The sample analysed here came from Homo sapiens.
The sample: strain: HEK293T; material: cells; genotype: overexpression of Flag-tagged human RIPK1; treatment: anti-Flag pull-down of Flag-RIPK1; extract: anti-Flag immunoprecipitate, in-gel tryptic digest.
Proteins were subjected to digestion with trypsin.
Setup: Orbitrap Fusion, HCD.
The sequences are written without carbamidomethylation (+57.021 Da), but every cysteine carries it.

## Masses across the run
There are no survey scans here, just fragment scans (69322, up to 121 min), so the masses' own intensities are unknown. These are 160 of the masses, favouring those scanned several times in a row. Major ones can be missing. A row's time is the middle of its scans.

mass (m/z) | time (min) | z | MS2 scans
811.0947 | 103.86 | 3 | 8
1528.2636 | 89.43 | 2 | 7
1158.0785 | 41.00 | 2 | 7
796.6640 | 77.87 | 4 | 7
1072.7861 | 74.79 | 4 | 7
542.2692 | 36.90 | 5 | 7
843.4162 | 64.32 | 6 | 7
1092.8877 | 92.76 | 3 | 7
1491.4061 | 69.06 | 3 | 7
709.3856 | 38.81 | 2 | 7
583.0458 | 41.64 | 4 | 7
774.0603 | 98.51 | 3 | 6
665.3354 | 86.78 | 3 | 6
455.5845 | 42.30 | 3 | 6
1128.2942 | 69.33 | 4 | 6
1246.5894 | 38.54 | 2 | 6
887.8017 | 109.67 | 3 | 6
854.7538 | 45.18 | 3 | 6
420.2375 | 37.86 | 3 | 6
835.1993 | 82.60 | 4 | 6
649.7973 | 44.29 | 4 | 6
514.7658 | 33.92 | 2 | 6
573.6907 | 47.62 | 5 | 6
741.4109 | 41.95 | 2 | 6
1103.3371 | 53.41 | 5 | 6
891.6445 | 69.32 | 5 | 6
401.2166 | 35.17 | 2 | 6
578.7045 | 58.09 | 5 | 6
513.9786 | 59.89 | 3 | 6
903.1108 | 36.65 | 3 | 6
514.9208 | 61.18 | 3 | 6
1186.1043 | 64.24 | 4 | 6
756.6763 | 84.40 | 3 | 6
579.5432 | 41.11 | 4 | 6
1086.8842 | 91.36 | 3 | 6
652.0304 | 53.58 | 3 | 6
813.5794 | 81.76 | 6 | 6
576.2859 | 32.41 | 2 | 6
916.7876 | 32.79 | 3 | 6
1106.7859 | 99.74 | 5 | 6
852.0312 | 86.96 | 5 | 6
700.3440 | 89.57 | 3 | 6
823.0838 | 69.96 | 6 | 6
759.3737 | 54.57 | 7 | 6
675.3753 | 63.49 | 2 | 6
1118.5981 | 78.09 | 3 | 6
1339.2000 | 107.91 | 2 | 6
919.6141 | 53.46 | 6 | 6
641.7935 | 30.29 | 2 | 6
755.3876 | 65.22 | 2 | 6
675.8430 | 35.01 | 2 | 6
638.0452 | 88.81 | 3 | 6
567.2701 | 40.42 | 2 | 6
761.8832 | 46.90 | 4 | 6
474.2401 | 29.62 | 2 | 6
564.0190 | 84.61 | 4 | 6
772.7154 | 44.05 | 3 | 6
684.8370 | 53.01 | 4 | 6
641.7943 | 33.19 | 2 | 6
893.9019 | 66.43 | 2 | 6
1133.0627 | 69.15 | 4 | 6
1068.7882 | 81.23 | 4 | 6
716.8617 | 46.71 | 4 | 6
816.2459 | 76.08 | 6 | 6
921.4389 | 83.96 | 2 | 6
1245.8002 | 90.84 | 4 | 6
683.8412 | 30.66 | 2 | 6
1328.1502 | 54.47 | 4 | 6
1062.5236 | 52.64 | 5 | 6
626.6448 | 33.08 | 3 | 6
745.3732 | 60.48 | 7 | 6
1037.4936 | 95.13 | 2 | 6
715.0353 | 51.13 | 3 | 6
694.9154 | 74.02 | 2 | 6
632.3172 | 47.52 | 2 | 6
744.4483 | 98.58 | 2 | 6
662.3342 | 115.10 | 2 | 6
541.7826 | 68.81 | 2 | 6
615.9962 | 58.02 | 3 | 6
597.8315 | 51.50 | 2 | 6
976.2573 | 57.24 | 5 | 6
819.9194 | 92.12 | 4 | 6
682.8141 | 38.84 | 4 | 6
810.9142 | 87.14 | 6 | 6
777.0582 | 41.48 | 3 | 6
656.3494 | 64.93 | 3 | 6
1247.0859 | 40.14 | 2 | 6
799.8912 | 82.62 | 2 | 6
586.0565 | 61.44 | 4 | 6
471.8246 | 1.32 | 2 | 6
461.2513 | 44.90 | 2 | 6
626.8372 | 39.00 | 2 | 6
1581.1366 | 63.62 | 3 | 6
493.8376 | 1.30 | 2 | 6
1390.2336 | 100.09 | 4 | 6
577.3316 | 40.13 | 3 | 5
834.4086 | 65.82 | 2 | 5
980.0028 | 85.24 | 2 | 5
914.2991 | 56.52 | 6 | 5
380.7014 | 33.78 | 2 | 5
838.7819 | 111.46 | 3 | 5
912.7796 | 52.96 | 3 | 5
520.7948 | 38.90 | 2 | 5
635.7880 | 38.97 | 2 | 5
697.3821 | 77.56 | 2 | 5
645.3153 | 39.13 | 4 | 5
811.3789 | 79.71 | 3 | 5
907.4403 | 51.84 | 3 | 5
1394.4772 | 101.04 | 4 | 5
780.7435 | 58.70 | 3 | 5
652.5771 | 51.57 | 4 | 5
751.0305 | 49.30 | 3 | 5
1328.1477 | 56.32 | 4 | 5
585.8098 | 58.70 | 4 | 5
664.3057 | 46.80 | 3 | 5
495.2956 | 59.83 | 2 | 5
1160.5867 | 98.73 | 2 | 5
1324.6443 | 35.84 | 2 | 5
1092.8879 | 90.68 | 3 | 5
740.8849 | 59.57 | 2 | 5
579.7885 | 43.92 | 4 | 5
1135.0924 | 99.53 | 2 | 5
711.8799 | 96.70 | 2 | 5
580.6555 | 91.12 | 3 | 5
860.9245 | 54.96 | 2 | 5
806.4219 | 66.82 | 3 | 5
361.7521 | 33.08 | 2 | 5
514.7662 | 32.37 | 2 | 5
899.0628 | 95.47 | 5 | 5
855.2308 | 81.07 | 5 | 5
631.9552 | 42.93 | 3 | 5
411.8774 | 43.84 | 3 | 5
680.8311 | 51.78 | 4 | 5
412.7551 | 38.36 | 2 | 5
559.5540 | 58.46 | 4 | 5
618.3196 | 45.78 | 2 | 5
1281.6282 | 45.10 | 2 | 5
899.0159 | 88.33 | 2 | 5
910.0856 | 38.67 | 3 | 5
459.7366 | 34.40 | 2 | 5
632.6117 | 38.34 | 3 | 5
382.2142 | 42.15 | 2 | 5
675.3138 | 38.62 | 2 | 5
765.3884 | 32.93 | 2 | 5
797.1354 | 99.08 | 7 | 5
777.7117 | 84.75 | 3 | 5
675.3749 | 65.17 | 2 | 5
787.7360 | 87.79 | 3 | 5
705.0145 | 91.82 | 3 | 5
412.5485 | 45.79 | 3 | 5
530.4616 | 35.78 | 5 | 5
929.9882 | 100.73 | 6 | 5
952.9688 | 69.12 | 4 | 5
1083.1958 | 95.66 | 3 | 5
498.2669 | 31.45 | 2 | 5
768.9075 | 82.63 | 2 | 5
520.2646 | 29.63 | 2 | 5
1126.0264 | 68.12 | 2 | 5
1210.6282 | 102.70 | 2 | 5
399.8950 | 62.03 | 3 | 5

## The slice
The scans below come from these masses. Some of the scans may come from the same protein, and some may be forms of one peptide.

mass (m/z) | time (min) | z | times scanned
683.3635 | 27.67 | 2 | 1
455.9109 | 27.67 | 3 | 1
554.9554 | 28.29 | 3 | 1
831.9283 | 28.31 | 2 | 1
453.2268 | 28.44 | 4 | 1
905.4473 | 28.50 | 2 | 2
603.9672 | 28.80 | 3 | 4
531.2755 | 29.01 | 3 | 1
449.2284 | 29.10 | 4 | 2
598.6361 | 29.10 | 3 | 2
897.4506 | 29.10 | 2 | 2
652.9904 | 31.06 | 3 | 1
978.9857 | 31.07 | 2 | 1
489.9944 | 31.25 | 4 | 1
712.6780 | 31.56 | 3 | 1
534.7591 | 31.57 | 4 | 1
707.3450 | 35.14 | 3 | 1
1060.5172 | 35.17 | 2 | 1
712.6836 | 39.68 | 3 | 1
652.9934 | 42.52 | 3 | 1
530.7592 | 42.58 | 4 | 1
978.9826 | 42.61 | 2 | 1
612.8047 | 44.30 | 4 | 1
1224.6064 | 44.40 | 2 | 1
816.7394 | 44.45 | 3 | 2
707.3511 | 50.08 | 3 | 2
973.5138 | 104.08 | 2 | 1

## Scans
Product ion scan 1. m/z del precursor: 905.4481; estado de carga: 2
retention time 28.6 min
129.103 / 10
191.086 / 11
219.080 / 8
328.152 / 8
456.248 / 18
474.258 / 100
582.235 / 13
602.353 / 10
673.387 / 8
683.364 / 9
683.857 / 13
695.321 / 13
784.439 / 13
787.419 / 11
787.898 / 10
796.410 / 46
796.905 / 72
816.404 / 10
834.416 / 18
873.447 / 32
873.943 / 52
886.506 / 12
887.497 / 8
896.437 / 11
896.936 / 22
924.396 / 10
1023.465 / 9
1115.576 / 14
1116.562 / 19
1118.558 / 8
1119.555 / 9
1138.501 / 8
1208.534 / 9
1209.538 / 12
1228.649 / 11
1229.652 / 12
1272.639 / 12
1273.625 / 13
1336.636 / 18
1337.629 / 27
Interpretation: M[+15.9949]APEHLNDVNAKPTEK (prob. 0.99)
Protein: Receptor-interacting serine/threonine-protein kinase 1 (RIPK1, Q13546)
Peaks accounted for: {"474.258": "y4", "796.905": "y14++ isotope", "873.943": "precursor-CH4SO++ isotope", "796.410": "y14++", "873.447": "precursor-CH4SO++", "1337.629": "b12 isotope", "896.936": "precursor-NH3++", "1336.636": "b12", "456.248": "y4-H2O", "1115.576": "y10", "582.235": "b5", "695.321": "b6", "1209.538": "b11 isotope", "1272.639": "b12-CH4SO", "1229.652": "y11 isotope", "886.506": "y8", "191.086": "a2", "1228.649": "y11", "787.419": "y7", "896.437": "precursor-H2O++", "602.353": "y5", "924.396": "b8", "129.103": "y1-H2O", "787.898": "y14-NH3++", "1023.465": "b9", "1208.534": "b11", "683.364": "y12++", "328.152": "PTE internal", "219.080": "b2", "673.387": "y6"}

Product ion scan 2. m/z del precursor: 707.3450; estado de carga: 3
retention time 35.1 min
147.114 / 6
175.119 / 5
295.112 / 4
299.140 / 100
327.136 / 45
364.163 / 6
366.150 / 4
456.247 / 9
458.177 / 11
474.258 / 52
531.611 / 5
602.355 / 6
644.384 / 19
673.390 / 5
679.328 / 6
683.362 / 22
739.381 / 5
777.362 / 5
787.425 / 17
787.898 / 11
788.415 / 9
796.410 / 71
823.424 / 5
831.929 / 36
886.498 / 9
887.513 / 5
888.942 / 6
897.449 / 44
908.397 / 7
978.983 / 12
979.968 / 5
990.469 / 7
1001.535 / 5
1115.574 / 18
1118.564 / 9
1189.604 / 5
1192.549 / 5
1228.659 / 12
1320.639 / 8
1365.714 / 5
Relative to scan 1, the neutral mass is about 310.13 Da heavier. Recurring here: scan 1's y4, y5, y6, y8, y10, y11, y12++ and y14++.
Interpretation: YYMAPEHLNDVNAKPTEK (prob. 0.99)
Protein: Receptor-interacting serine/threonine-protein kinase 1 (RIPK1, Q13546)
Peaks accounted for: {"299.140": "a2", "796.410": "y14++", "474.258": "y4", "327.136": "b2", "897.449": "y16++", "831.929": "y15++", "683.362": "y12++", "1115.574": "y10", "1228.659": "y11", "978.983": "y17++", "458.177": "b3", "787.898": "y14-NH3++", "456.247": "y4-H2O", "886.498": "y8", "602.355": "y5", "888.942": "y16-NH3++", "147.114": "y1", "364.163": "PEH internal", "1365.714": "y12", "1001.535": "y9", "673.390": "y6", "295.112": "YM internal", "366.150": "YMA internal"}

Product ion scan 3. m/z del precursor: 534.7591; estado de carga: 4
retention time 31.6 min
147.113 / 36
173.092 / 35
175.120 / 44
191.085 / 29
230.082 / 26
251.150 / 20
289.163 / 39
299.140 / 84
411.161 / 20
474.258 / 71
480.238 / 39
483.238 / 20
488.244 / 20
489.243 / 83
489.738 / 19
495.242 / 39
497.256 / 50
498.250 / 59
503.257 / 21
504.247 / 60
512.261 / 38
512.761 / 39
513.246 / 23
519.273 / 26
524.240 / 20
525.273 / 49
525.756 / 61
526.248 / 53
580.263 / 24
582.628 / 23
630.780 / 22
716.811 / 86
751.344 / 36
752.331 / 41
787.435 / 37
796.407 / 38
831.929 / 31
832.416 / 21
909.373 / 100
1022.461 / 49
Compared with scan 2, the neutral mass is about 15.99 Da heavier. Shared peaks include that scan's y1, y4, y14++ and y15++.
Interpretation: YYM[+15.9949]APEHLNDVNAKPTEK (prob. 0.85); alternatively something unlisted (prob. 0.15)
Protein: Receptor-interacting serine/threonine-protein kinase 1 (RIPK1, Q13546)
Peaks accounted for: {"299.140": "a2", "474.258": "y4", "796.407": "y14++", "787.435": "y7", "147.113": "y1", "831.929": "y15++"}

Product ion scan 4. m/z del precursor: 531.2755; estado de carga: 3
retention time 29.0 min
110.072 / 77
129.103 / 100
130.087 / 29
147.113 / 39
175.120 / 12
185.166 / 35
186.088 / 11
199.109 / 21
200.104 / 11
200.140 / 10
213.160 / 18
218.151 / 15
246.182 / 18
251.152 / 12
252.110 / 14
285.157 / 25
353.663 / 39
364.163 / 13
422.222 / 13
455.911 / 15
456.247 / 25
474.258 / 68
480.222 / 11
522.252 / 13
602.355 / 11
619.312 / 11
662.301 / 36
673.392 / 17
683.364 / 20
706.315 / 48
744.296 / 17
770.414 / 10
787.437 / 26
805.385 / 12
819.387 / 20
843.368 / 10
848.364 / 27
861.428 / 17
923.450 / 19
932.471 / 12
Relative to scan 2, the neutral mass is about 528.21 Da lighter. Recurring here: that scan's y1, y4, y5, y6 and y12++.
Interpretation: PEHLNDVNAKPTEK (prob. 0.99)
Protein: Receptor-interacting serine/threonine-protein kinase 1 (RIPK1, Q13546)
Peaks accounted for: {"129.103": "y1-H2O", "110.072": "Imm-H", "474.258": "y4", "706.315": "b6", "147.113": "y1", "353.663": "b6++", "130.087": "y1-NH3", "787.437": "y7", "285.157": "VNA internal", "456.247": "y4-H2O", "199.109": "a2", "683.364": "y12++", "673.392": "y6", "455.911": "y12+++", "364.163": "b3", "251.152": "HL internal", "805.385": "b7", "480.222": "HLND internal", "602.355": "y5", "186.088": "NA internal", "200.140": "AK internal", "770.414": "y7-NH3"}

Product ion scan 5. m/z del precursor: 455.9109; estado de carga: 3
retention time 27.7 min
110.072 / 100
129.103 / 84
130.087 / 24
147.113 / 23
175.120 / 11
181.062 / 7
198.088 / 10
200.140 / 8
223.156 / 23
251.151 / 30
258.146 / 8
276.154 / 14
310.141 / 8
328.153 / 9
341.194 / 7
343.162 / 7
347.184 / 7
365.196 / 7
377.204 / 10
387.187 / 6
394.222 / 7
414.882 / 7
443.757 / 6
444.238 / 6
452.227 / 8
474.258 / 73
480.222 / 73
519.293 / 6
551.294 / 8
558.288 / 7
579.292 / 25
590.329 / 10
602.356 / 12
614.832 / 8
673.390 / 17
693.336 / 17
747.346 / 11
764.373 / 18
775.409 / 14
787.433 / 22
Relative to scan 4, the neutral mass is about 226.09 Da lighter. The peaks in common include that scan's y1, y4, y5, y6 and y7. Shifted by that mass: that scan's b6 to 480.222 (b4 here), b7 to 579.292 (b5 here).
Interpretation: HLNDVNAKPTEK (prob. 0.99)
Protein: Receptor-interacting serine/threonine-protein kinase 1 (RIPK1, Q13546)
Peaks accounted for: {"110.072": "Imm-H", "129.103": "y1-H2O", "480.222": "b4", "474.258": "y4", "251.151": "b2", "579.292": "b5", "130.087": "y1-NH3", "147.113": "y1", "223.156": "a2", "787.433": "y7", "764.373": "b7", "673.390": "y6", "693.336": "b6", "276.154": "y2", "602.356": "y5", "747.346": "b7-NH3", "377.204": "y3", "328.153": "PTE internal", "452.227": "a4", "258.146": "y2-H2O", "614.832": "y11++", "551.294": "a5", "200.140": "AK internal", "310.141": "PTE-H2O internal", "394.222": "y7++", "365.196": "b3", "343.162": "LND internal", "558.288": "y10++", "347.184": "b3-H2O", "443.757": "y8++"}

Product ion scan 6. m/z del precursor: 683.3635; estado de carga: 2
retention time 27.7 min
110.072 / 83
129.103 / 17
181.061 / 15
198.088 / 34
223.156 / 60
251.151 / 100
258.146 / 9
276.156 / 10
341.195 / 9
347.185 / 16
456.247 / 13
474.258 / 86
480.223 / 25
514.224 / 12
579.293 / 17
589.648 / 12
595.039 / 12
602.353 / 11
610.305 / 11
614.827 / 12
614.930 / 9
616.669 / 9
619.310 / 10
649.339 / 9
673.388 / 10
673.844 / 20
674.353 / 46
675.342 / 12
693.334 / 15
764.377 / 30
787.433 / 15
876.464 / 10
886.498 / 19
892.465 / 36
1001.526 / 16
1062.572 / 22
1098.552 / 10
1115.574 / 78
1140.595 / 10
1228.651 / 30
Same neutral mass as scan 5, at another charge and at about the same time. Recurring here: scan 5's b6, b7, y2, y4, y5, y6, y7 and y11++.
Interpretation: HLNDVNAKPTEK (prob. 0.99)
Protein: Receptor-interacting serine/threonine-protein kinase 1 (RIPK1, Q13546)
Peaks accounted for: {"251.151": "b2", "474.258": "y4", "110.072": "Imm-H", "1115.574": "y10", "223.156": "a2", "674.353": "precursor-H2O++", "892.465": "b8", "1228.651": "y11", "764.377": "b7", "480.223": "b4", "886.498": "y8", "579.293": "b5", "129.103": "y1-H2O", "347.185": "b3-H2O", "1001.526": "y9", "787.433": "y7", "693.334": "b6", "456.247": "y4-H2O", "614.827": "y11++", "602.353": "y5", "610.305": "b11++", "673.388": "y6", "1098.552": "y10-NH3", "276.156": "y2", "258.146": "y2-H2O"}

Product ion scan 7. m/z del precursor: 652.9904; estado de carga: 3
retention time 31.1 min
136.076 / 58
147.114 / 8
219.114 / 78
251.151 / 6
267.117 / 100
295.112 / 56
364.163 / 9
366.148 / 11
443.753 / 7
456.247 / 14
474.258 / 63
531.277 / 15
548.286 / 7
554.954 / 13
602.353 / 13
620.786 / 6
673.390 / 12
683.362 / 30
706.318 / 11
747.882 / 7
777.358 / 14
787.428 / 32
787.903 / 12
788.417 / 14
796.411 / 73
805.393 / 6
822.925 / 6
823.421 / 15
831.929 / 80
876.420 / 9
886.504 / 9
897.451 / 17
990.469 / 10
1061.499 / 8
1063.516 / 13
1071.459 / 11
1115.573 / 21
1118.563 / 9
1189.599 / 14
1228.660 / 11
Against scan 2, the neutral mass is about 163.06 Da lighter. The peaks in common include that scan's y6, y8, y10, y11, y12++, y14++, y15++ and y16++. Shifted by that mass: scan 2's b3 to 295.112 (b2 here).
Interpretation: YMAPEHLNDVNAKPTEK (prob. 0.99)
Protein: Receptor-interacting serine/threonine-protein kinase 1 (RIPK1, Q13546)
Peaks accounted for: {"267.117": "a2", "831.929": "y15++", "796.411": "y14++", "474.258": "y4", "136.076": "Imm-Y", "295.112": "b2", "787.428": "y7", "683.362": "y12++", "1115.573": "y10", "897.451": "y16++", "823.421": "y15-NH3++", "531.277": "y14+++", "456.247": "y4-H2O", "602.353": "y5", "554.954": "y15+++", "673.390": "y6", "787.903": "y14-NH3++", "366.148": "b3", "706.318": "PEHLND internal", "1228.660": "y11", "1071.459": "b9", "364.163": "PEH internal", "886.504": "y8", "147.114": "y1", "443.753": "y8++", "747.882": "y13++", "822.925": "y15-H2O++", "251.151": "HL internal"}

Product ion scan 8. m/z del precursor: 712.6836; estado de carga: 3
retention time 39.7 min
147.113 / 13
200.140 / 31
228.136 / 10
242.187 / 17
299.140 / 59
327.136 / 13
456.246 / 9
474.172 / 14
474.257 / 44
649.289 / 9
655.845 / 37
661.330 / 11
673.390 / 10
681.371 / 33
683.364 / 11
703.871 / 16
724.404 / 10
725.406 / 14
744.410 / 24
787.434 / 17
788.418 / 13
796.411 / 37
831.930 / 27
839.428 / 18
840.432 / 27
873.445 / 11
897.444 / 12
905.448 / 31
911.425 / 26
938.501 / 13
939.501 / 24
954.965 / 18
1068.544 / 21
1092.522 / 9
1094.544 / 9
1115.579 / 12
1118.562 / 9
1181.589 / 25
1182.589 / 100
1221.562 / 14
The same neutral mass as scan 3, at another charge, but 8 min later. Recurring here: that scan's y1, y4, y7, y14++ and y15++.
Interpretation: YYM[+15.9949]APEHLNDVNAKPTEK (prob. 0.90)
Protein: Receptor-interacting serine/threonine-protein kinase 1 (RIPK1, Q13546)
Peaks accounted for: {"299.140": "a2", "474.257": "y4", "796.411": "y14++", "905.448": "y16++", "831.930": "y15++", "787.434": "y7", "474.172": "b3", "327.136": "b2", "147.113": "y1", "1115.579": "y10", "873.445": "y16-CH4SO++", "683.364": "y12++", "673.390": "y6", "456.246": "y4-H2O"}

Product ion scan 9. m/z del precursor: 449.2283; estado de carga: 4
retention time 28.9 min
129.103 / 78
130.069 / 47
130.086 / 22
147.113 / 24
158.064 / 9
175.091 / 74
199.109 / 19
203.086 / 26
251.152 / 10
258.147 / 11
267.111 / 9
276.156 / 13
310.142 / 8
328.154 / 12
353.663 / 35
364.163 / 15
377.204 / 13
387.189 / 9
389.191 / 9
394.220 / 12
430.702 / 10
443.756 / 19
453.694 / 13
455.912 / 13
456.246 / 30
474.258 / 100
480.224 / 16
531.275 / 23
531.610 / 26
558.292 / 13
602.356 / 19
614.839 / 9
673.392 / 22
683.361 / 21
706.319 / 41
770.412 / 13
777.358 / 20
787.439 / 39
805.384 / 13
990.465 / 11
Relative to scan 1, this peptide measures about 16.00 Da lighter. The peaks in common include scan 1's y4, y5, y6 and y12++. Moved by the same mass: that scan's b2 to 203.086.
Interpretation: MAPEHLNDVNAKPTEK (prob. 0.99)
Protein: Receptor-interacting serine/threonine-protein kinase 1 (RIPK1, Q13546)
Peaks accounted for: {"474.258": "y4", "129.103": "y1-H2O", "175.091": "a2", "130.069": "y2-NH3++", "706.319": "PEHLND internal", "787.439": "y7", "456.246": "y4-H2O", "531.610": "y14+++ isotope", "203.086": "b2", "147.113": "y1", "531.275": "y14+++", "673.392": "y6", "130.086": "y1-NH3", "683.361": "y12++", "443.756": "y8++", "602.356": "y5", "199.109": "PT internal", "480.224": "HLND internal", "364.163": "PEH internal", "276.156": "y2", "770.412": "y7-NH3", "558.292": "y10++", "377.204": "y3", "455.912": "y12+++", "328.154": "PTE internal", "394.220": "y7++", "258.147": "y2-H2O", "251.152": "HL internal", "614.839": "y11++", "267.111": "EH internal", "310.142": "PTE-H2O internal"}

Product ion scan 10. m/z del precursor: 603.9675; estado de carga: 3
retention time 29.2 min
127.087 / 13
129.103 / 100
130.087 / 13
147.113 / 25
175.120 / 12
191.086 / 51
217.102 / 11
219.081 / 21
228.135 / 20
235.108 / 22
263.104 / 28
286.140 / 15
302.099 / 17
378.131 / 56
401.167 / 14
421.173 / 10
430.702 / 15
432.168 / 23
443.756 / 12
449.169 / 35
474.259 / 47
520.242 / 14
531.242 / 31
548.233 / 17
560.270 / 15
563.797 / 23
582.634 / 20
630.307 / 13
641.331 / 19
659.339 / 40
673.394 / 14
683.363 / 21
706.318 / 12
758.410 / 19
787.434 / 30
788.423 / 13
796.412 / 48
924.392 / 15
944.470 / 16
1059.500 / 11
Same neutral mass as scan 1, at another charge. The peaks in common include scan 1's b2, b8, y4, y6, y7, y12++ and y14++.
Interpretation: M[+15.9949]APEHLNDVNAKPTEK (prob. 0.90)
Protein: Receptor-interacting serine/threonine-protein kinase 1 (RIPK1, Q13546)
Peaks accounted for: {"129.103": "y1-H2O", "191.086": "a2", "796.412": "y14++", "474.259": "y4", "787.434": "y7", "147.113": "y1", "683.363": "y12++", "219.081": "b2", "582.634": "precursor-CH4SO+++", "924.392": "b8", "673.394": "y6", "130.087": "y1-NH3", "706.318": "PEHLND internal", "443.756": "y8++"}

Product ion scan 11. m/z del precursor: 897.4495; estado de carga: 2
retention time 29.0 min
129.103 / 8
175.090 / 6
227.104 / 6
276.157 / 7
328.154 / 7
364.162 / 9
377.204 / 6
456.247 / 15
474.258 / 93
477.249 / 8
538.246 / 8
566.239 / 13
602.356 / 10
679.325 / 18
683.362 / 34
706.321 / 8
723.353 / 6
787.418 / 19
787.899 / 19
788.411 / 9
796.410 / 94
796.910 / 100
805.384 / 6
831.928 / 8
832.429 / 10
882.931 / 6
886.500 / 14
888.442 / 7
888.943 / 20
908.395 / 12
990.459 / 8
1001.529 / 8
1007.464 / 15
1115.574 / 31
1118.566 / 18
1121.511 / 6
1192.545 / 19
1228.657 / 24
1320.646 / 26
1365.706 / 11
Same neutral mass as scan 9, in a different charge state and at about the same time. Shared peaks include scan 9's y2, y3, y4, y5 and y12++.
Interpretation: MAPEHLNDVNAKPTEK (prob. 0.99)
Protein: Receptor-interacting serine/threonine-protein kinase 1 (RIPK1, Q13546)
Peaks accounted for: {"796.910": "y14++ isotope", "796.410": "y14++", "474.258": "y4", "683.362": "y12++", "1115.574": "y10", "1320.646": "b12", "1228.657": "y11", "888.943": "precursor-NH3++", "1192.545": "b11", "787.899": "y14-NH3++", "679.325": "b6", "456.247": "y4-H2O", "1007.464": "b9", "886.500": "y8", "566.239": "b5", "908.395": "b8", "1365.706": "y12", "832.429": "y15++ isotope", "602.356": "y5", "364.162": "PEH internal", "538.246": "a5", "706.321": "PEHLND internal", "831.928": "y15++", "129.103": "y1-H2O", "477.249": "PEHL internal", "1001.529": "y9", "276.157": "y2", "888.442": "precursor-H2O++", "328.154": "PTE internal", "1121.511": "b10", "227.104": "PE internal", "175.090": "a2", "377.204": "y3"}

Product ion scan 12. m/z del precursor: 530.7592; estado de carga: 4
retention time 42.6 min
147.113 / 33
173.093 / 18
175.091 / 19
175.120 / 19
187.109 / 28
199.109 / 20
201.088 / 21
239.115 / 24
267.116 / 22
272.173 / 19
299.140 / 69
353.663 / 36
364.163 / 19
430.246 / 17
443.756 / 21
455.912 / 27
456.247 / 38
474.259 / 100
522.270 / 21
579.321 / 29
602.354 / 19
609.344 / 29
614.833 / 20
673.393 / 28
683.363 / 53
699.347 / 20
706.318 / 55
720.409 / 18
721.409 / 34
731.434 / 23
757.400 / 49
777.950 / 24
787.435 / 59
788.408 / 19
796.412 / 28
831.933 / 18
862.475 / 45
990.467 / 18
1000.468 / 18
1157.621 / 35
The same neutral mass as scan 2, at another charge, but 7 min later. The peaks in common include that scan's y1, y4, y5, y6, y12++, y14++ and y15++.
Interpretation: YYMAPEHLNDVNAKPTEK (prob. 0.99)
Protein: Receptor-interacting serine/threonine-protein kinase 1 (RIPK1, Q13546)
Peaks accounted for: {"474.259": "y4", "299.140": "a2", "787.435": "y7", "706.318": "PEHLND internal", "683.363": "y12++", "456.247": "y4-H2O", "147.113": "y1", "673.393": "y6", "796.412": "y14++", "455.912": "y12+++", "443.756": "y8++", "199.109": "PT internal", "614.833": "y11++", "364.163": "PEH internal", "602.354": "y5", "831.933": "y15++"}

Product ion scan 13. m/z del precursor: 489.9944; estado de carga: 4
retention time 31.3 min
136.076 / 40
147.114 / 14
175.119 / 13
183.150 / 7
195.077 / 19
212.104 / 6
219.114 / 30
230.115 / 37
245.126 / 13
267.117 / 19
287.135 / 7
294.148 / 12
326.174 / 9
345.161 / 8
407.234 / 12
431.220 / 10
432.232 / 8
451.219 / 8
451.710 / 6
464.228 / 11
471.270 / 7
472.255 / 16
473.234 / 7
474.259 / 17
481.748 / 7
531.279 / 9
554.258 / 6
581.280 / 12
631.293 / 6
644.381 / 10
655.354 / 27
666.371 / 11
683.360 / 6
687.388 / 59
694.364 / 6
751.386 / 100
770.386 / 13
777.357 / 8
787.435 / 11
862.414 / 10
Same neutral mass as scan 7, at another charge and at about the same time. Recurring here: scan 7's y1, y4, y7, y12++ and y14+++.
Interpretation: YMAPEHLNDVNAKPTEK (prob. 0.65); alternatively something unlisted (prob. 0.35)
Protein: Receptor-interacting serine/threonine-protein kinase 1 (RIPK1, Q13546), if the peptide is right
Peaks accounted for: {"136.076": "Imm-Y", "267.117": "a2", "474.259": "y4", "147.114": "y1", "787.435": "y7", "531.279": "y14+++", "683.360": "y12++"}

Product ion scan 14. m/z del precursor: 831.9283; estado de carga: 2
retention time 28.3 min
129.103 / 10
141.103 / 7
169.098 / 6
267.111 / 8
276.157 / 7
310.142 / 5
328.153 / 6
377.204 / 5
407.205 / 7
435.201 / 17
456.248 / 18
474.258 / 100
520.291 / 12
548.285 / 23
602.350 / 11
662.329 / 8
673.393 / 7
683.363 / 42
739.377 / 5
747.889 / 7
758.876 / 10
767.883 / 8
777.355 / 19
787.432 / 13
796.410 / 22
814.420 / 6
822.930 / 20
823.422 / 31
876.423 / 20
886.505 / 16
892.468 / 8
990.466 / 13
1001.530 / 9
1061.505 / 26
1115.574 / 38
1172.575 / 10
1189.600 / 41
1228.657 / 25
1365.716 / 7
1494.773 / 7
Relative to scan 4, the neutral mass is about 71.04 Da heavier. Recurring here: that scan's y4, y5, y6, y7 and y12++. Shifted by that mass: that scan's b3 to 435.201 (b4 here), b6 to 777.355 (b7 here), b7 to 876.423 (b8 here).
Interpretation: APEHLNDVNAKPTEK (prob. 0.99)
Protein: Receptor-interacting serine/threonine-protein kinase 1 (RIPK1, Q13546)
Peaks accounted for: {"474.258": "y4", "683.363": "y12++", "1189.600": "b11", "1115.574": "y10", "823.422": "precursor-NH3++", "1061.505": "b10", "1228.657": "y11", "548.285": "b5", "796.410": "y14++", "822.930": "precursor-H2O++", "876.423": "b8", "777.355": "b7", "456.248": "y4-H2O", "435.201": "b4", "886.505": "y8", "990.466": "b9", "787.432": "y7", "520.291": "a5", "602.350": "y5", "1172.575": "b11-NH3", "758.876": "b14++", "129.103": "y1-H2O", "1001.530": "y9", "662.329": "b6", "267.111": "EH internal", "407.205": "a4", "747.889": "y13++", "673.393": "y6", "1365.716": "y12", "276.157": "y2", "141.103": "a2", "1494.773": "y13", "328.153": "PTE internal", "169.098": "b2", "377.204": "y3", "739.377": "y13-NH3++", "310.142": "PTE-H2O internal"}

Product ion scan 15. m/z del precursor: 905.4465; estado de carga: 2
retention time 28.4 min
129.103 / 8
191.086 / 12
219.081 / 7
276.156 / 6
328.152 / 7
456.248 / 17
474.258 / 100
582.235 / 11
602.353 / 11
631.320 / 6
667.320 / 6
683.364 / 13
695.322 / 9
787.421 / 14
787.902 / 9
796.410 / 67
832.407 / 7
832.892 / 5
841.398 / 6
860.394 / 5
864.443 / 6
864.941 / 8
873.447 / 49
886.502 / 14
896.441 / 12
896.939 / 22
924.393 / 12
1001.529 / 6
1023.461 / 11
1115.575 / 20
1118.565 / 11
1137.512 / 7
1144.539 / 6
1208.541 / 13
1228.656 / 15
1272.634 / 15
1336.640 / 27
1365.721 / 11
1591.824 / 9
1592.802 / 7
Same neutral mass as scan 10, at another charge. Shared peaks include that scan's b2, b8, y4, y12++ and y14++.
Interpretation: M[+15.9949]APEHLNDVNAKPTEK (prob. 0.99)
Protein: Receptor-interacting serine/threonine-protein kinase 1 (RIPK1, Q13546)
Peaks accounted for: {"474.258": "y4", "796.410": "y14++", "873.447": "precursor-CH4SO++", "1336.640": "b12", "896.939": "precursor-NH3++", "1115.575": "y10", "456.248": "y4-H2O", "1228.656": "y11", "1272.634": "b12-CH4SO", "886.502": "y8", "1208.541": "b11", "683.364": "y12++", "896.441": "precursor-H2O++", "191.086": "a2", "924.393": "b8", "1023.461": "b9", "582.235": "b5", "602.353": "y5", "1365.721": "y12", "695.322": "b6", "1591.824": "y14", "787.902": "y14-NH3++", "129.103": "y1-H2O", "1137.512": "b10", "219.081": "b2", "328.152": "PTE internal", "1144.539": "b11-CH4SO", "631.320": "b6-CH4SO", "1001.529": "y9", "276.156": "y2", "860.394": "b8-CH4SO"}

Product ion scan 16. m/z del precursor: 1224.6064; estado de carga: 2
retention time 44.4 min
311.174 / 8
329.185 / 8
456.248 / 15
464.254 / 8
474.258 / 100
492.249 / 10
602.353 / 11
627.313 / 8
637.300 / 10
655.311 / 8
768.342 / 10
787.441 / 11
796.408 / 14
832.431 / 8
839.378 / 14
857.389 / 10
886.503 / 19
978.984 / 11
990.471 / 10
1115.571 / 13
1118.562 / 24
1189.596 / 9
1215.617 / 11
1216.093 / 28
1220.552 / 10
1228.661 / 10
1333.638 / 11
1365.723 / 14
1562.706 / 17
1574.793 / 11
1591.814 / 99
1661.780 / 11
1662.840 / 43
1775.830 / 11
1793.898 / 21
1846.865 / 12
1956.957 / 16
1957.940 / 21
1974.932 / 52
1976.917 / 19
Relative to scan 2, the neutral mass is about 328.19 Da heavier. The peaks in common include that scan's y4, y5, y8, y10, y11, y12, y14++ and y17++. Moved by the same mass: that scan's b2 to 655.311 (b6 here).
Interpretation: GGTLYYMAPEHLNDVNAKPTEK (prob. 0.99)
Protein: Receptor-interacting serine/threonine-protein kinase 1 (RIPK1, Q13546)
Peaks accounted for: {"474.258": "y4", "1591.814": "y14", "1974.932": "b18", "1662.840": "y15", "1216.093": "precursor-NH3++", "1957.940": "b18-NH3", "1793.898": "y16", "886.503": "y8", "1562.706": "b14", "1956.957": "y17", "456.248": "y4-H2O", "1365.723": "y12", "796.408": "y14++", "839.378": "b8-H2O", "1115.571": "y10", "1846.865": "b17", "1661.780": "b15", "787.441": "y7", "1574.793": "y14-NH3", "602.353": "y5", "1333.638": "b12", "978.984": "y17++", "1215.617": "precursor-H2O++", "1775.830": "b16", "1228.661": "y11", "637.300": "b6-H2O", "857.389": "b8", "492.249": "b5", "768.342": "b7-H2O", "1220.552": "b11", "627.313": "a6", "655.311": "b6", "464.254": "a5", "311.174": "b4-H2O", "329.185": "b4"}

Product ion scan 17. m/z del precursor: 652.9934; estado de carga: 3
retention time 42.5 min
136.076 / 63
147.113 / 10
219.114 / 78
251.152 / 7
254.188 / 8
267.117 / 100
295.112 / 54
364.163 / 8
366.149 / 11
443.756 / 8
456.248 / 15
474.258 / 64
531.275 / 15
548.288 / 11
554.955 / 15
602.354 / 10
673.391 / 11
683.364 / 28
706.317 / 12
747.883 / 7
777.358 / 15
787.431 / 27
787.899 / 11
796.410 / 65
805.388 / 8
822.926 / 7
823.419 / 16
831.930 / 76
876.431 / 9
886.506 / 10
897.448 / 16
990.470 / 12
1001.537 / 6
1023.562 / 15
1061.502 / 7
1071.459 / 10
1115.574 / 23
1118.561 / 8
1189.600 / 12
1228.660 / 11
The same precursor as scan 7, but 11 min later. Shared peaks include scan 7's y11, y12++, y13++, y14++, y14+++, y15++, y15+++ and y16++.
Interpretation: YMAPEHLNDVNAKPTEK (prob. 0.99)
Protein: Receptor-interacting serine/threonine-protein kinase 1 (RIPK1, Q13546)
Peaks accounted for: {"267.117": "a2", "831.930": "y15++", "796.410": "y14++", "474.258": "y4", "136.076": "Imm-Y", "295.112": "b2", "683.364": "y12++", "787.431": "y7", "1115.574": "y10", "823.419": "y15-NH3++", "897.448": "y16++", "456.248": "y4-H2O", "554.955": "y15+++", "531.275": "y14+++", "706.317": "PEHLND internal", "673.391": "y6", "787.899": "y14-NH3++", "366.149": "b3", "1228.660": "y11", "602.354": "y5", "147.113": "y1", "1071.459": "b9", "886.506": "y8", "443.756": "y8++", "364.163": "PEH internal", "747.883": "y13++", "822.926": "y15-H2O++", "251.152": "HL internal", "1001.537": "y9"}

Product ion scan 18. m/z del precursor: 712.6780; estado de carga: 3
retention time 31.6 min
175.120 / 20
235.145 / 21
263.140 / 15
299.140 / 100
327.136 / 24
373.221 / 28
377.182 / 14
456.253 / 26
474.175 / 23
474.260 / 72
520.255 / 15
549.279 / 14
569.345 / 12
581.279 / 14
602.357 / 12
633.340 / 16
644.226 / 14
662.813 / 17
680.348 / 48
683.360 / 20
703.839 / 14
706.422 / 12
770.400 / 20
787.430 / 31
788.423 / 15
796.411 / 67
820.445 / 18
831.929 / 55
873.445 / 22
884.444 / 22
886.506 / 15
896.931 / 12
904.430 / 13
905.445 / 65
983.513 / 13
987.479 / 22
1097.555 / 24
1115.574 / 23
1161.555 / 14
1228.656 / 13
The same neutral mass as scan 3, at another charge and at about the same time. The peaks in common include that scan's y4, y7, y14++ and y15++.
Interpretation: YYM[+15.9949]APEHLNDVNAKPTEK (prob. 0.99)
Protein: Receptor-interacting serine/threonine-protein kinase 1 (RIPK1, Q13546)
Peaks accounted for: {"299.140": "a2", "474.260": "y4", "796.411": "y14++", "905.445": "y16++", "831.929": "y15++", "787.430": "y7", "456.253": "y4-H2O", "1097.555": "y10-H2O", "327.136": "b2", "1115.574": "y10", "474.175": "b3", "873.445": "y16-CH4SO++", "683.360": "y12++", "770.400": "y7-NH3", "886.506": "y8", "549.279": "y10-H2O++", "983.513": "y9-H2O", "1228.656": "y11", "602.357": "y5", "896.931": "y16-NH3++"}

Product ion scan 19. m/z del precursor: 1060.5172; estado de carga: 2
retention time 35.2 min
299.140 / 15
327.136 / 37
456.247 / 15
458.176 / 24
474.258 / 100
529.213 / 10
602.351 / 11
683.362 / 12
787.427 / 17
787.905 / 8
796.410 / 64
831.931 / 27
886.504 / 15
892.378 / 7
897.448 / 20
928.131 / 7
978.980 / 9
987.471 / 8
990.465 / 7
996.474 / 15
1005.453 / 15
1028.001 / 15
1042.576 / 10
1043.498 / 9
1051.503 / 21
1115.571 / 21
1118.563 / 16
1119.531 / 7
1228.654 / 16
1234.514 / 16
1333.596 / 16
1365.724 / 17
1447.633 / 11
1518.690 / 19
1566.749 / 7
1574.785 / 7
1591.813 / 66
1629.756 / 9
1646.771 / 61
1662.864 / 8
Same neutral mass as scan 2, at another charge and at about the same time. The peaks in common include that scan's y10, y11, y12, y12++, y14++, y15++, y16++ and y17++.
Interpretation: YYMAPEHLNDVNAKPTEK (prob. 0.99)
Protein: Receptor-interacting serine/threonine-protein kinase 1 (RIPK1, Q13546)
Peaks accounted for: {"474.258": "y4", "1591.813": "y14", "796.410": "y14++", "1646.771": "b14", "327.136": "b2", "831.931": "y15++", "458.176": "b3", "1051.503": "precursor-H2O++", "1115.571": "y10", "897.448": "y16++", "1518.690": "b13", "1365.724": "y12", "787.427": "y7", "1234.514": "b10", "1228.654": "y11", "1333.596": "b11", "886.504": "y8", "456.247": "y4-H2O", "299.140": "a2", "1005.453": "b8", "683.362": "y12++", "1447.633": "b12", "602.351": "y5", "529.213": "b4", "978.980": "y17++", "1629.756": "b14-NH3", "787.905": "y14-NH3++", "987.471": "b17++", "1662.864": "y15", "1574.785": "y14-NH3", "892.378": "b7"}

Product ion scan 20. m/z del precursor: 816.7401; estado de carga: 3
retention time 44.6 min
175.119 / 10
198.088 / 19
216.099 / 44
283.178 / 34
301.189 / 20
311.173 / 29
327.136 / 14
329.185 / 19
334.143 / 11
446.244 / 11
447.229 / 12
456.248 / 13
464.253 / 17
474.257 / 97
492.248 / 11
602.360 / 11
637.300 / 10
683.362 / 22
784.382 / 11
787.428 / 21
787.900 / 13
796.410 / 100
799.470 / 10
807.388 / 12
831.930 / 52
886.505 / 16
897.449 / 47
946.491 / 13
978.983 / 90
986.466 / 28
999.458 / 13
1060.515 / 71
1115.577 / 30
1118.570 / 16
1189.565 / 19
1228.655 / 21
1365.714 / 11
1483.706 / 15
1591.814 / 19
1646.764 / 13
The same neutral mass as scan 16, in a different charge state and at about the same time. Recurring here: scan 16's y7, y8, y10, y11, y12, y14, y14++ and y17++.
Interpretation: GGTLYYMAPEHLNDVNAKPTEK (prob. 0.99)
Protein: Receptor-interacting serine/threonine-protein kinase 1 (RIPK1, Q13546)
Peaks accounted for: {"796.410": "y14++", "474.257": "y4", "978.983": "y17++", "1060.515": "y18++", "831.930": "y15++", "897.449": "y16++", "216.099": "b3", "1115.577": "y10", "311.173": "b4-H2O", "683.362": "y12++", "787.428": "y7", "1228.655": "y11", "301.189": "a4", "198.088": "b3-H2O", "1591.814": "y14", "329.185": "b4", "464.253": "a5", "886.505": "y8", "327.136": "YY internal", "456.248": "y4-H2O", "787.900": "y14-NH3++", "602.360": "y5", "492.248": "b5", "1365.714": "y12", "637.300": "b6-H2O"}

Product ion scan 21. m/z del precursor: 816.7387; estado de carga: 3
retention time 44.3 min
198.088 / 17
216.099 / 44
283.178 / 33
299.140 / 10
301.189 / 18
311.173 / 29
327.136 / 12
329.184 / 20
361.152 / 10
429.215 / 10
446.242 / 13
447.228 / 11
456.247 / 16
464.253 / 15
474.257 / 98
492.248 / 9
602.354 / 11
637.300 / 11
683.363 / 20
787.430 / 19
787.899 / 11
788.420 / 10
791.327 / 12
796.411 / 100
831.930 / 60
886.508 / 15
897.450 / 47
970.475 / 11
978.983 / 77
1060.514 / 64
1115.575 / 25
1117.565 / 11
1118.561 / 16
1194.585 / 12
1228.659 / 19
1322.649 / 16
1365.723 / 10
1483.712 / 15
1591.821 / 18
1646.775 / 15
The same neutral mass as scan 16, in a different charge state and at about the same time. Shared peaks include scan 16's y7, y8, y10, y11, y12, y14, y14++ and y17++.
Interpretation: GGTLYYMAPEHLNDVNAKPTEK (prob. 0.99)
Protein: Receptor-interacting serine/threonine-protein kinase 1 (RIPK1, Q13546)
Peaks accounted for: {"796.411": "y14++", "474.257": "y4", "978.983": "y17++", "1060.514": "y18++", "831.930": "y15++", "897.450": "y16++", "216.099": "b3", "311.173": "b4-H2O", "1115.575": "y10", "329.184": "b4", "683.363": "y12++", "787.430": "y7", "1228.659": "y11", "1591.821": "y14", "301.189": "a4", "198.088": "b3-H2O", "456.247": "y4-H2O", "886.508": "y8", "464.253": "a5", "327.136": "YY internal", "787.899": "y14-NH3++", "970.475": "y17-NH3++", "602.354": "y5", "637.300": "b6-H2O", "1365.723": "y12", "299.140": "YY-CO internal", "492.248": "b5"}

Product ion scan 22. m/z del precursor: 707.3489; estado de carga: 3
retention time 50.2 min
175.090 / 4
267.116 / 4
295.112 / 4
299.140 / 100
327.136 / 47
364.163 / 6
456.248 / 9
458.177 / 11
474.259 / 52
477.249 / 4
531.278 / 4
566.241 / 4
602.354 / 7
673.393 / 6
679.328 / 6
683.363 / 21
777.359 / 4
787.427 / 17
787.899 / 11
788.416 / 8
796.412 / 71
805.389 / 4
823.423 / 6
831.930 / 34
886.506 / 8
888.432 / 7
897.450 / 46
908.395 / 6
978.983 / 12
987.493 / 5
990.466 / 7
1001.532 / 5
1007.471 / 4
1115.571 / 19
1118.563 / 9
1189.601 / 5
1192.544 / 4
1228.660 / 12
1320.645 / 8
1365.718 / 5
The same neutral mass as scan 19, at another charge, but 15 min later. Shared peaks include that scan's y10, y11, y12, y12++, y14++, y15++, y16++ and y17++.
Interpretation: YYMAPEHLNDVNAKPTEK (prob. 0.99)
Protein: Receptor-interacting serine/threonine-protein kinase 1 (RIPK1, Q13546)
Peaks accounted for: {"299.140": "a2", "796.412": "y14++", "474.259": "y4", "327.136": "b2", "897.450": "y16++", "831.930": "y15++", "683.363": "y12++", "1115.571": "y10", "978.983": "y17++", "1228.660": "y11", "787.899": "y14-NH3++", "458.177": "b3", "456.248": "y4-H2O", "886.506": "y8", "602.354": "y5", "673.393": "y6", "364.163": "PEH internal", "823.423": "y15-NH3++", "1001.532": "y9", "1365.718": "y12", "295.112": "YM internal", "477.249": "PEHL internal", "267.116": "YM-CO internal"}

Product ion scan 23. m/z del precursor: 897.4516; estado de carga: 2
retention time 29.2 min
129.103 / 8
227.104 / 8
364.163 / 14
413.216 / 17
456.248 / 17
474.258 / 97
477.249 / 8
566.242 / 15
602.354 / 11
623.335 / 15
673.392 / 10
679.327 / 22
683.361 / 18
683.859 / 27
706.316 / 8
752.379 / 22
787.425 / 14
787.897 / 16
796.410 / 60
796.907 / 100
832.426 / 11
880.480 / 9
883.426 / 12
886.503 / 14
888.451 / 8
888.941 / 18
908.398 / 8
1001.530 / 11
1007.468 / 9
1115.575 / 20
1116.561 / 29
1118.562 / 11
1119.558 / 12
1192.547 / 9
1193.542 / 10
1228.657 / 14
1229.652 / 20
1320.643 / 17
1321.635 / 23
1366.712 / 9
Same precursor as scan 11 and at about the same time. The peaks in common include scan 11's y4, y5, y8, y9, y10, y11, y12++ and y14++.
Interpretation: MAPEHLNDVNAKPTEK (prob. 0.99)
Protein: Receptor-interacting serine/threonine-protein kinase 1 (RIPK1, Q13546)
Peaks accounted for: {"796.907": "y14++ isotope", "474.258": "y4", "796.410": "y14++", "683.859": "y12++ isotope", "679.327": "b6", "1229.652": "y11 isotope", "1115.575": "y10", "683.361": "y12++", "888.941": "precursor-NH3++", "456.248": "y4-H2O", "1320.643": "b12", "787.897": "y14-NH3++", "566.242": "b5", "1228.657": "y11", "886.503": "y8", "364.163": "PEH internal", "602.354": "y5", "1001.530": "y9", "673.392": "y6", "1193.542": "b11 isotope", "1007.468": "b9", "1192.547": "b11", "129.103": "y1-H2O", "227.104": "PE internal", "888.451": "precursor-H2O++", "477.249": "PEHL internal", "706.316": "PEHLND internal", "908.398": "b8"}

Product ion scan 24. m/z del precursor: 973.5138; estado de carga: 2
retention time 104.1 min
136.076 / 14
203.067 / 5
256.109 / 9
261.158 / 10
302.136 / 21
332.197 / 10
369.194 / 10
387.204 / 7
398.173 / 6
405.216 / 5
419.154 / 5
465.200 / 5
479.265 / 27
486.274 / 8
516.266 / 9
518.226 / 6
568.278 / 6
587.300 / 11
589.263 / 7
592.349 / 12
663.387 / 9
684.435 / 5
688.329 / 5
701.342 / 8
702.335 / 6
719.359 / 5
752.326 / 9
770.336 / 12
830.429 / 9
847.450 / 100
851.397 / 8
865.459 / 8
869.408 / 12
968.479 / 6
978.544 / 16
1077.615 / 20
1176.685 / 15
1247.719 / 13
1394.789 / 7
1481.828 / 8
Interpretation: SDVYSFAVVLW[+15.9949]AIFANK (prob. 0.90)
Protein: Receptor-interacting serine/threonine-protein kinase 1 (RIPK1, Q13546)
Peaks accounted for: {"479.265": "y4", "302.136": "b3", "1077.615": "y9", "978.544": "y8", "1176.685": "y10", "136.076": "Imm-Y", "1247.719": "y11", "869.408": "b8", "770.336": "b7", "592.349": "y5", "332.197": "y3", "261.158": "y2", "752.326": "b7-H2O", "663.387": "y6", "486.274": "VLW[+15.9949]A internal", "1481.828": "y13", "851.397": "b8-H2O", "865.459": "y7", "1394.789": "y12", "387.204": "LW[+15.9949]A internal", "398.173": "YSF internal", "968.479": "b9", "405.216": "SFAV internal", "203.067": "b2", "465.200": "b4"}

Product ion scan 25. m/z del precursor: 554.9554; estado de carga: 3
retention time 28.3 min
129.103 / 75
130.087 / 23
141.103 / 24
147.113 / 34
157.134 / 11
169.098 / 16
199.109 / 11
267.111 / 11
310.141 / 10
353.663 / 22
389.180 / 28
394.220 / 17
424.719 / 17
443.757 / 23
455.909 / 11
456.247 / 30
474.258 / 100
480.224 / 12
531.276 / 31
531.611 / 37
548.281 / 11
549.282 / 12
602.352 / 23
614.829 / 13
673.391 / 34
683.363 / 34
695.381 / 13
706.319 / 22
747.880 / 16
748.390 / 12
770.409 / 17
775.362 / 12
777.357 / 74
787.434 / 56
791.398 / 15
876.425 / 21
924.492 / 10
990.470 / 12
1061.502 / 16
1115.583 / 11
The same neutral mass as scan 14, at another charge and at about the same time. Recurring here: that scan's b10, y4, y5, y6, y7, y10, y12++ and y13++.
Interpretation: APEHLNDVNAKPTEK (prob. 0.99)
Protein: Receptor-interacting serine/threonine-protein kinase 1 (RIPK1, Q13546)
Peaks accounted for: {"474.258": "y4", "129.103": "y1-H2O", "777.357": "b7", "787.434": "y7", "531.611": "y14+++ isotope", "683.363": "y12++", "673.391": "y6", "147.113": "y1", "531.276": "y14+++", "456.247": "y4-H2O", "389.180": "b7++", "141.103": "a2", "130.087": "y1-NH3", "602.352": "y5", "443.757": "y8++", "706.319": "PEHLND internal", "876.425": "b8", "770.409": "y7-NH3", "394.220": "y7++", "747.880": "y13++", "1061.502": "b10", "169.098": "b2", "614.829": "y11++", "549.282": "precursor-NH3+++", "990.470": "b9", "480.224": "HLND internal", "548.281": "b5", "1115.583": "y10", "199.109": "PT internal", "455.909": "y12+++", "267.111": "EH internal"}

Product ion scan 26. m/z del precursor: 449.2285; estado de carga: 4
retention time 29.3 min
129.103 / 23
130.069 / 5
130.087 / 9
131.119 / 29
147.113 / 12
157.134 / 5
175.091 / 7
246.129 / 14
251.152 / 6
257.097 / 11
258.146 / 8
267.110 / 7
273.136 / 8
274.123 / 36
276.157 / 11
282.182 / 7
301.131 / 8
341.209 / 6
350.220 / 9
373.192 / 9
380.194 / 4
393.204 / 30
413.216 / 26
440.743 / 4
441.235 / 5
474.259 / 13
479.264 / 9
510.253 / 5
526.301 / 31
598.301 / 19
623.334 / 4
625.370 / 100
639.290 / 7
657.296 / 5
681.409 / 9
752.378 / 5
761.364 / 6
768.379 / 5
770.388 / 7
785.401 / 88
The same precursor as scan 9 and at about the same time. Recurring here: scan 9's y1, y2 and y4.
Interpretation: MAPEHLNDVNAKPTEK (prob. 0.60); alternatively something unlisted (prob. 0.40)
Protein: Receptor-interacting serine/threonine-protein kinase 1 (RIPK1, Q13546), if the peptide is right
Peaks accounted for: {"129.103": "y1-H2O", "474.259": "y4", "147.113": "y1", "276.157": "y2", "130.087": "y1-NH3", "258.146": "y2-H2O", "175.091": "a2", "130.069": "y2-NH3++"}

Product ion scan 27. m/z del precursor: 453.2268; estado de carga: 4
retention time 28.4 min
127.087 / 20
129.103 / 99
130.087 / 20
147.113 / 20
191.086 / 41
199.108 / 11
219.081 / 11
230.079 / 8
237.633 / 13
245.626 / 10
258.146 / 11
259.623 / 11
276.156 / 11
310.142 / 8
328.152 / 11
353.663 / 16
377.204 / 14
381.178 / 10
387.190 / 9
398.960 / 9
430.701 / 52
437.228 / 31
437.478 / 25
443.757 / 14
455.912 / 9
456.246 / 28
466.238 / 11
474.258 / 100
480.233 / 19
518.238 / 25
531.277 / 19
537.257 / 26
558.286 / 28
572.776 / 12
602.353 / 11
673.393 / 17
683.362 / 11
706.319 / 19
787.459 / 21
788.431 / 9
Same neutral mass as scan 15, in a different charge state and at about the same time. The peaks in common include that scan's b2, y2, y4, y5 and y12++.
Interpretation: M[+15.9949]APEHLNDVNAKPTEK (prob. 0.95)
Protein: Receptor-interacting serine/threonine-protein kinase 1 (RIPK1, Q13546)
Peaks accounted for: {"474.258": "y4", "129.103": "y1-H2O", "191.086": "a2", "437.228": "precursor-CH4SO++++", "558.286": "y10++", "456.246": "y4-H2O", "437.478": "precursor-CH4SO++++ isotope", "518.238": "b5-CH4SO", "147.113": "y1", "130.087": "y1-NH3", "531.277": "y14+++", "706.319": "PEHLND internal", "673.393": "y6", "443.757": "y8++", "377.204": "y3", "237.633": "y4++", "683.362": "y12++", "328.152": "PTE internal", "199.108": "PT internal", "276.156": "y2", "258.146": "y2-H2O", "219.081": "b2", "602.353": "y5", "381.178": "b4-CH4SO", "455.912": "y12+++", "230.079": "ND internal", "310.142": "PTE-H2O internal"}

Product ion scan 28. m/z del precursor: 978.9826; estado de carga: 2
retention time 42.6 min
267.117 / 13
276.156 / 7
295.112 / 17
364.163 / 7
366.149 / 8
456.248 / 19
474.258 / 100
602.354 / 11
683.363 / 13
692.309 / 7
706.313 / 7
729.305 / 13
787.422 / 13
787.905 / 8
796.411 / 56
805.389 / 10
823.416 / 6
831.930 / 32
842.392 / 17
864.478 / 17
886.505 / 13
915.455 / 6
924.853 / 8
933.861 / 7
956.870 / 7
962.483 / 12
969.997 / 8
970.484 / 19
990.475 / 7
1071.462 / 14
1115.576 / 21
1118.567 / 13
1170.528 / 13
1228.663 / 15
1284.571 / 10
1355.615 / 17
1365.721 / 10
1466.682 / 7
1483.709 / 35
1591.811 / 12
Same neutral mass as scan 7, at another charge, but 12 min later. The peaks in common include that scan's y4, y5, y8, y10, y11, y12++, y14++ and y15++.
Interpretation: YMAPEHLNDVNAKPTEK (prob. 0.99)
Protein: Receptor-interacting serine/threonine-protein kinase 1 (RIPK1, Q13546)
Peaks accounted for: {"474.258": "y4", "796.411": "y14++", "1483.709": "b13", "831.930": "y15++", "1115.576": "y10", "456.248": "y4-H2O", "1355.615": "b12", "842.392": "b7", "295.112": "b2", "1228.663": "y11", "1071.462": "b9", "267.117": "a2", "886.505": "y8", "1170.528": "b10", "683.363": "y12++", "729.305": "b6", "1591.811": "y14", "602.354": "y5", "1365.721": "y12", "1284.571": "b11", "366.149": "b3", "787.905": "y14-NH3++", "1466.682": "b13-NH3", "364.163": "PEH internal", "276.156": "y2", "823.416": "y15-NH3++"}

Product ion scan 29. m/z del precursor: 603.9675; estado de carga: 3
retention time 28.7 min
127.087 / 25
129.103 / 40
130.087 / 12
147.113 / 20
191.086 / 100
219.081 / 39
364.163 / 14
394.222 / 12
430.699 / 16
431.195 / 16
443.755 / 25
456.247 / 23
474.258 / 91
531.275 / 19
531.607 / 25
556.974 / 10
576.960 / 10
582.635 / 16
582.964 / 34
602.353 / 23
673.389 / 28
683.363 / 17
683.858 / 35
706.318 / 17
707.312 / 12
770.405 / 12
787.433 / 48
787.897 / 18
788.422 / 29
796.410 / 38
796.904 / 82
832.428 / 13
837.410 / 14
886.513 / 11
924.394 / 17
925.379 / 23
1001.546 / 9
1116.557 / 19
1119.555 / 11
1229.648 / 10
Same precursor as scan 10. Recurring here: that scan's b8, y1, y4, y6, y7, y8++, y12++ and y14++.
Interpretation: M[+15.9949]APEHLNDVNAKPTEK (prob. 0.99)
Protein: Receptor-interacting serine/threonine-protein kinase 1 (RIPK1, Q13546)
Peaks accounted for: {"191.086": "a2", "474.258": "y4", "787.433": "y7", "129.103": "y1-H2O", "219.081": "b2", "796.410": "y14++", "582.964": "precursor-CH4SO+++ isotope", "673.389": "y6", "531.607": "y14+++ isotope", "443.755": "y8++", "456.247": "y4-H2O", "602.353": "y5", "147.113": "y1", "531.275": "y14+++", "787.897": "y14-NH3++", "706.318": "PEHLND internal", "924.394": "b8", "683.363": "y12++", "582.635": "precursor-CH4SO+++", "364.163": "PEH internal", "770.405": "y7-NH3", "394.222": "y7++", "130.087": "y1-NH3", "886.513": "y8"}

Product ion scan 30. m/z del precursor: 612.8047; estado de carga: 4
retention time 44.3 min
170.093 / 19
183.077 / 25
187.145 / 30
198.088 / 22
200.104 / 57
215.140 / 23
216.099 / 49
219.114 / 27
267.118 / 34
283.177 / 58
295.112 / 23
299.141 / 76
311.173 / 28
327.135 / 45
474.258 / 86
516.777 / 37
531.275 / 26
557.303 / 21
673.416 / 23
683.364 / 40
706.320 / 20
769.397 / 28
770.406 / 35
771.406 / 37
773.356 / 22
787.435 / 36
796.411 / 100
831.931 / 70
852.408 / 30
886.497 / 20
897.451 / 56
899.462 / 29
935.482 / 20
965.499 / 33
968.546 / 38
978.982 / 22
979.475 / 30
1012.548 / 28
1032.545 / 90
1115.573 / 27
Same neutral mass as scan 21, in a different charge state and at about the same time. Recurring here: that scan's y7, y8, y10, y12++, y14++, y15++, y16++ and y17++.
Interpretation: GGTLYYMAPEHLNDVNAKPTEK (prob. 0.90)
Protein: Receptor-interacting serine/threonine-protein kinase 1 (RIPK1, Q13546)
Peaks accounted for: {"796.411": "y14++", "474.258": "y4", "299.141": "YY-CO internal", "831.931": "y15++", "897.451": "y16++", "216.099": "b3", "327.135": "YY internal", "683.364": "y12++", "787.435": "y7", "770.406": "y7-NH3", "267.118": "YM-CO internal", "187.145": "TL-CO internal", "979.475": "y17++ isotope", "311.173": "b4-H2O", "1115.573": "y10", "531.275": "y14+++", "295.112": "YM internal", "215.140": "TL internal", "978.982": "y17++", "198.088": "b3-H2O", "706.320": "PEHLND internal", "886.497": "y8"}

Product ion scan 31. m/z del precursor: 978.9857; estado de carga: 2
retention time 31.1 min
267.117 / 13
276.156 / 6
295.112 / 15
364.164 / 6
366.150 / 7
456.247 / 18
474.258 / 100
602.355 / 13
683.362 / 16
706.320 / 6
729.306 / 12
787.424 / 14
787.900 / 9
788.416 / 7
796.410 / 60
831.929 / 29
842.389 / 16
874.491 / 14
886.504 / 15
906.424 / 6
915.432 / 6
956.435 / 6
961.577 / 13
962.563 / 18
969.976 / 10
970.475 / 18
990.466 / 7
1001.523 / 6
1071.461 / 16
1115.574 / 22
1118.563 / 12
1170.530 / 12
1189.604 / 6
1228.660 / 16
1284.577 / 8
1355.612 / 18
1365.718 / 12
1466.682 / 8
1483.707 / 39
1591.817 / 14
Same neutral mass as scan 17, at another charge, but 11 min earlier. Shared peaks include that scan's y5, y8, y9, y10, y11, y12++, y14++ and y15++.
Interpretation: YMAPEHLNDVNAKPTEK (prob. 0.99)
Protein: Receptor-interacting serine/threonine-protein kinase 1 (RIPK1, Q13546)
Peaks accounted for: {"474.258": "y4", "796.410": "y14++", "1483.707": "b13", "831.929": "y15++", "1115.574": "y10", "1355.612": "b12", "456.247": "y4-H2O", "970.475": "precursor-NH3++", "683.362": "y12++", "1228.660": "y11", "1071.461": "b9", "842.389": "b7", "295.112": "b2", "886.504": "y8", "1591.817": "y14", "602.355": "y5", "267.117": "a2", "729.306": "b6", "1170.530": "b10", "1365.718": "y12", "969.976": "precursor-H2O++", "787.900": "y14-NH3++", "1284.577": "b11", "1466.682": "b13-NH3", "366.150": "b3", "1001.523": "y9", "706.320": "PEHLND internal", "956.435": "b8", "276.156": "y2", "364.164": "PEH internal"}

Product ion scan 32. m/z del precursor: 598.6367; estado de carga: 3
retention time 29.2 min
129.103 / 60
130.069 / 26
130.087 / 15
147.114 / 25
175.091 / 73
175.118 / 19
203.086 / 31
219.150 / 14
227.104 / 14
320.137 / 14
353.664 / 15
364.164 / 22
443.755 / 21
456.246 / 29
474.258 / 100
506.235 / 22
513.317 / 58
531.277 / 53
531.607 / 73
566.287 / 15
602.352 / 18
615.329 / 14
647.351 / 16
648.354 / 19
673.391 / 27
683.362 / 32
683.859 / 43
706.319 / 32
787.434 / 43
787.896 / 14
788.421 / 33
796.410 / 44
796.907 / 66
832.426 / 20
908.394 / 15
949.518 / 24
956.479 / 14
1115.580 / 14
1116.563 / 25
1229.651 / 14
The same neutral mass as scan 23, at another charge and at about the same time. The peaks in common include that scan's b8, y4, y5, y6, y10, y12++ and y14++.
Interpretation: MAPEHLNDVNAKPTEK (prob. 0.99)
Protein: Receptor-interacting serine/threonine-protein kinase 1 (RIPK1, Q13546)
Peaks accounted for: {"474.258": "y4", "175.091": "a2", "531.607": "y14+++ isotope", "796.907": "y14++ isotope", "129.103": "y1-H2O", "531.277": "y14+++", "796.410": "y14++", "787.434": "y7", "683.859": "y12++ isotope", "683.362": "y12++", "706.319": "PEHLND internal", "203.086": "b2", "456.246": "y4-H2O", "673.391": "y6", "130.069": "y2-NH3++", "147.114": "y1", "364.164": "PEH internal", "443.755": "y8++", "602.352": "y5", "130.087": "y1-NH3", "908.394": "b8", "1115.580": "y10", "787.896": "y14-NH3++", "227.104": "PE internal"}

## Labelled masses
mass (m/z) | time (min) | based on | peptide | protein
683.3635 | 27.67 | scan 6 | HLNDVNAKPTEK | RIPK1
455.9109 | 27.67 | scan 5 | HLNDVNAKPTEK | RIPK1
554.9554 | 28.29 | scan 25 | APEHLNDVNAKPTEK | RIPK1
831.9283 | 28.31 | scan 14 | APEHLNDVNAKPTEK | RIPK1
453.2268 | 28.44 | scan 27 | M[+15.9949]APEHLNDVNAKPTEK | RIPK1
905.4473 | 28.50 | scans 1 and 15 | M[+15.9949]APEHLNDVNAKPTEK | RIPK1
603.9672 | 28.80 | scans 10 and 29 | M[+15.9949]APEHLNDVNAKPTEK | RIPK1
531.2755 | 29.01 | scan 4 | PEHLNDVNAKPTEK | RIPK1
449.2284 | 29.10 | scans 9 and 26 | MAPEHLNDVNAKPTEK | RIPK1
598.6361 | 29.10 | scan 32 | MAPEHLNDVNAKPTEK | RIPK1
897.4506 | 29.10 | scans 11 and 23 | MAPEHLNDVNAKPTEK | RIPK1
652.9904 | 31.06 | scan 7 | YMAPEHLNDVNAKPTEK | RIPK1
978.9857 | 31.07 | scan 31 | YMAPEHLNDVNAKPTEK | RIPK1
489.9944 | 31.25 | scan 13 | YMAPEHLNDVNAKPTEK (uncertain) | RIPK1, if the peptide is right
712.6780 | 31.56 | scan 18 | YYM[+15.9949]APEHLNDVNAKPTEK | RIPK1
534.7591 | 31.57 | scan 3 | YYM[+15.9949]APEHLNDVNAKPTEK | RIPK1
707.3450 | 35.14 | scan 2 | YYMAPEHLNDVNAKPTEK | RIPK1
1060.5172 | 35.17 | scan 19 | YYMAPEHLNDVNAKPTEK | RIPK1
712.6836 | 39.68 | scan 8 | YYM[+15.9949]APEHLNDVNAKPTEK | RIPK1
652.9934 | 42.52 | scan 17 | YMAPEHLNDVNAKPTEK | RIPK1
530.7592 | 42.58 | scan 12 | YYMAPEHLNDVNAKPTEK | RIPK1
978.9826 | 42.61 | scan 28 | YMAPEHLNDVNAKPTEK | RIPK1
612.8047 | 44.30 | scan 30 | GGTLYYMAPEHLNDVNAKPTEK | RIPK1
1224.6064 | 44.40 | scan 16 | GGTLYYMAPEHLNDVNAKPTEK | RIPK1
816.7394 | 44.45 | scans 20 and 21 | GGTLYYMAPEHLNDVNAKPTEK | RIPK1
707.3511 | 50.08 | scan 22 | YYMAPEHLNDVNAKPTEK | RIPK1
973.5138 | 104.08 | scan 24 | SDVYSFAVVLW[+15.9949]AIFANK | RIPK1

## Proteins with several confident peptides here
- Scans 1, 2, 3, 4, 5, 6, 7, 8, 9, 10, 11, 12, 14, 15, 16, 17, 18, 19, 20, 21, 22, 23, 24, 25, 27, 28, 29, 30, 31 and 32: 8 peptides of Receptor-interacting serine/threonine-protein kinase 1 (RIPK1, Q13546). These scans cover residues 187-225 of its 671 residues. Scans 13 and 26 may belong here too.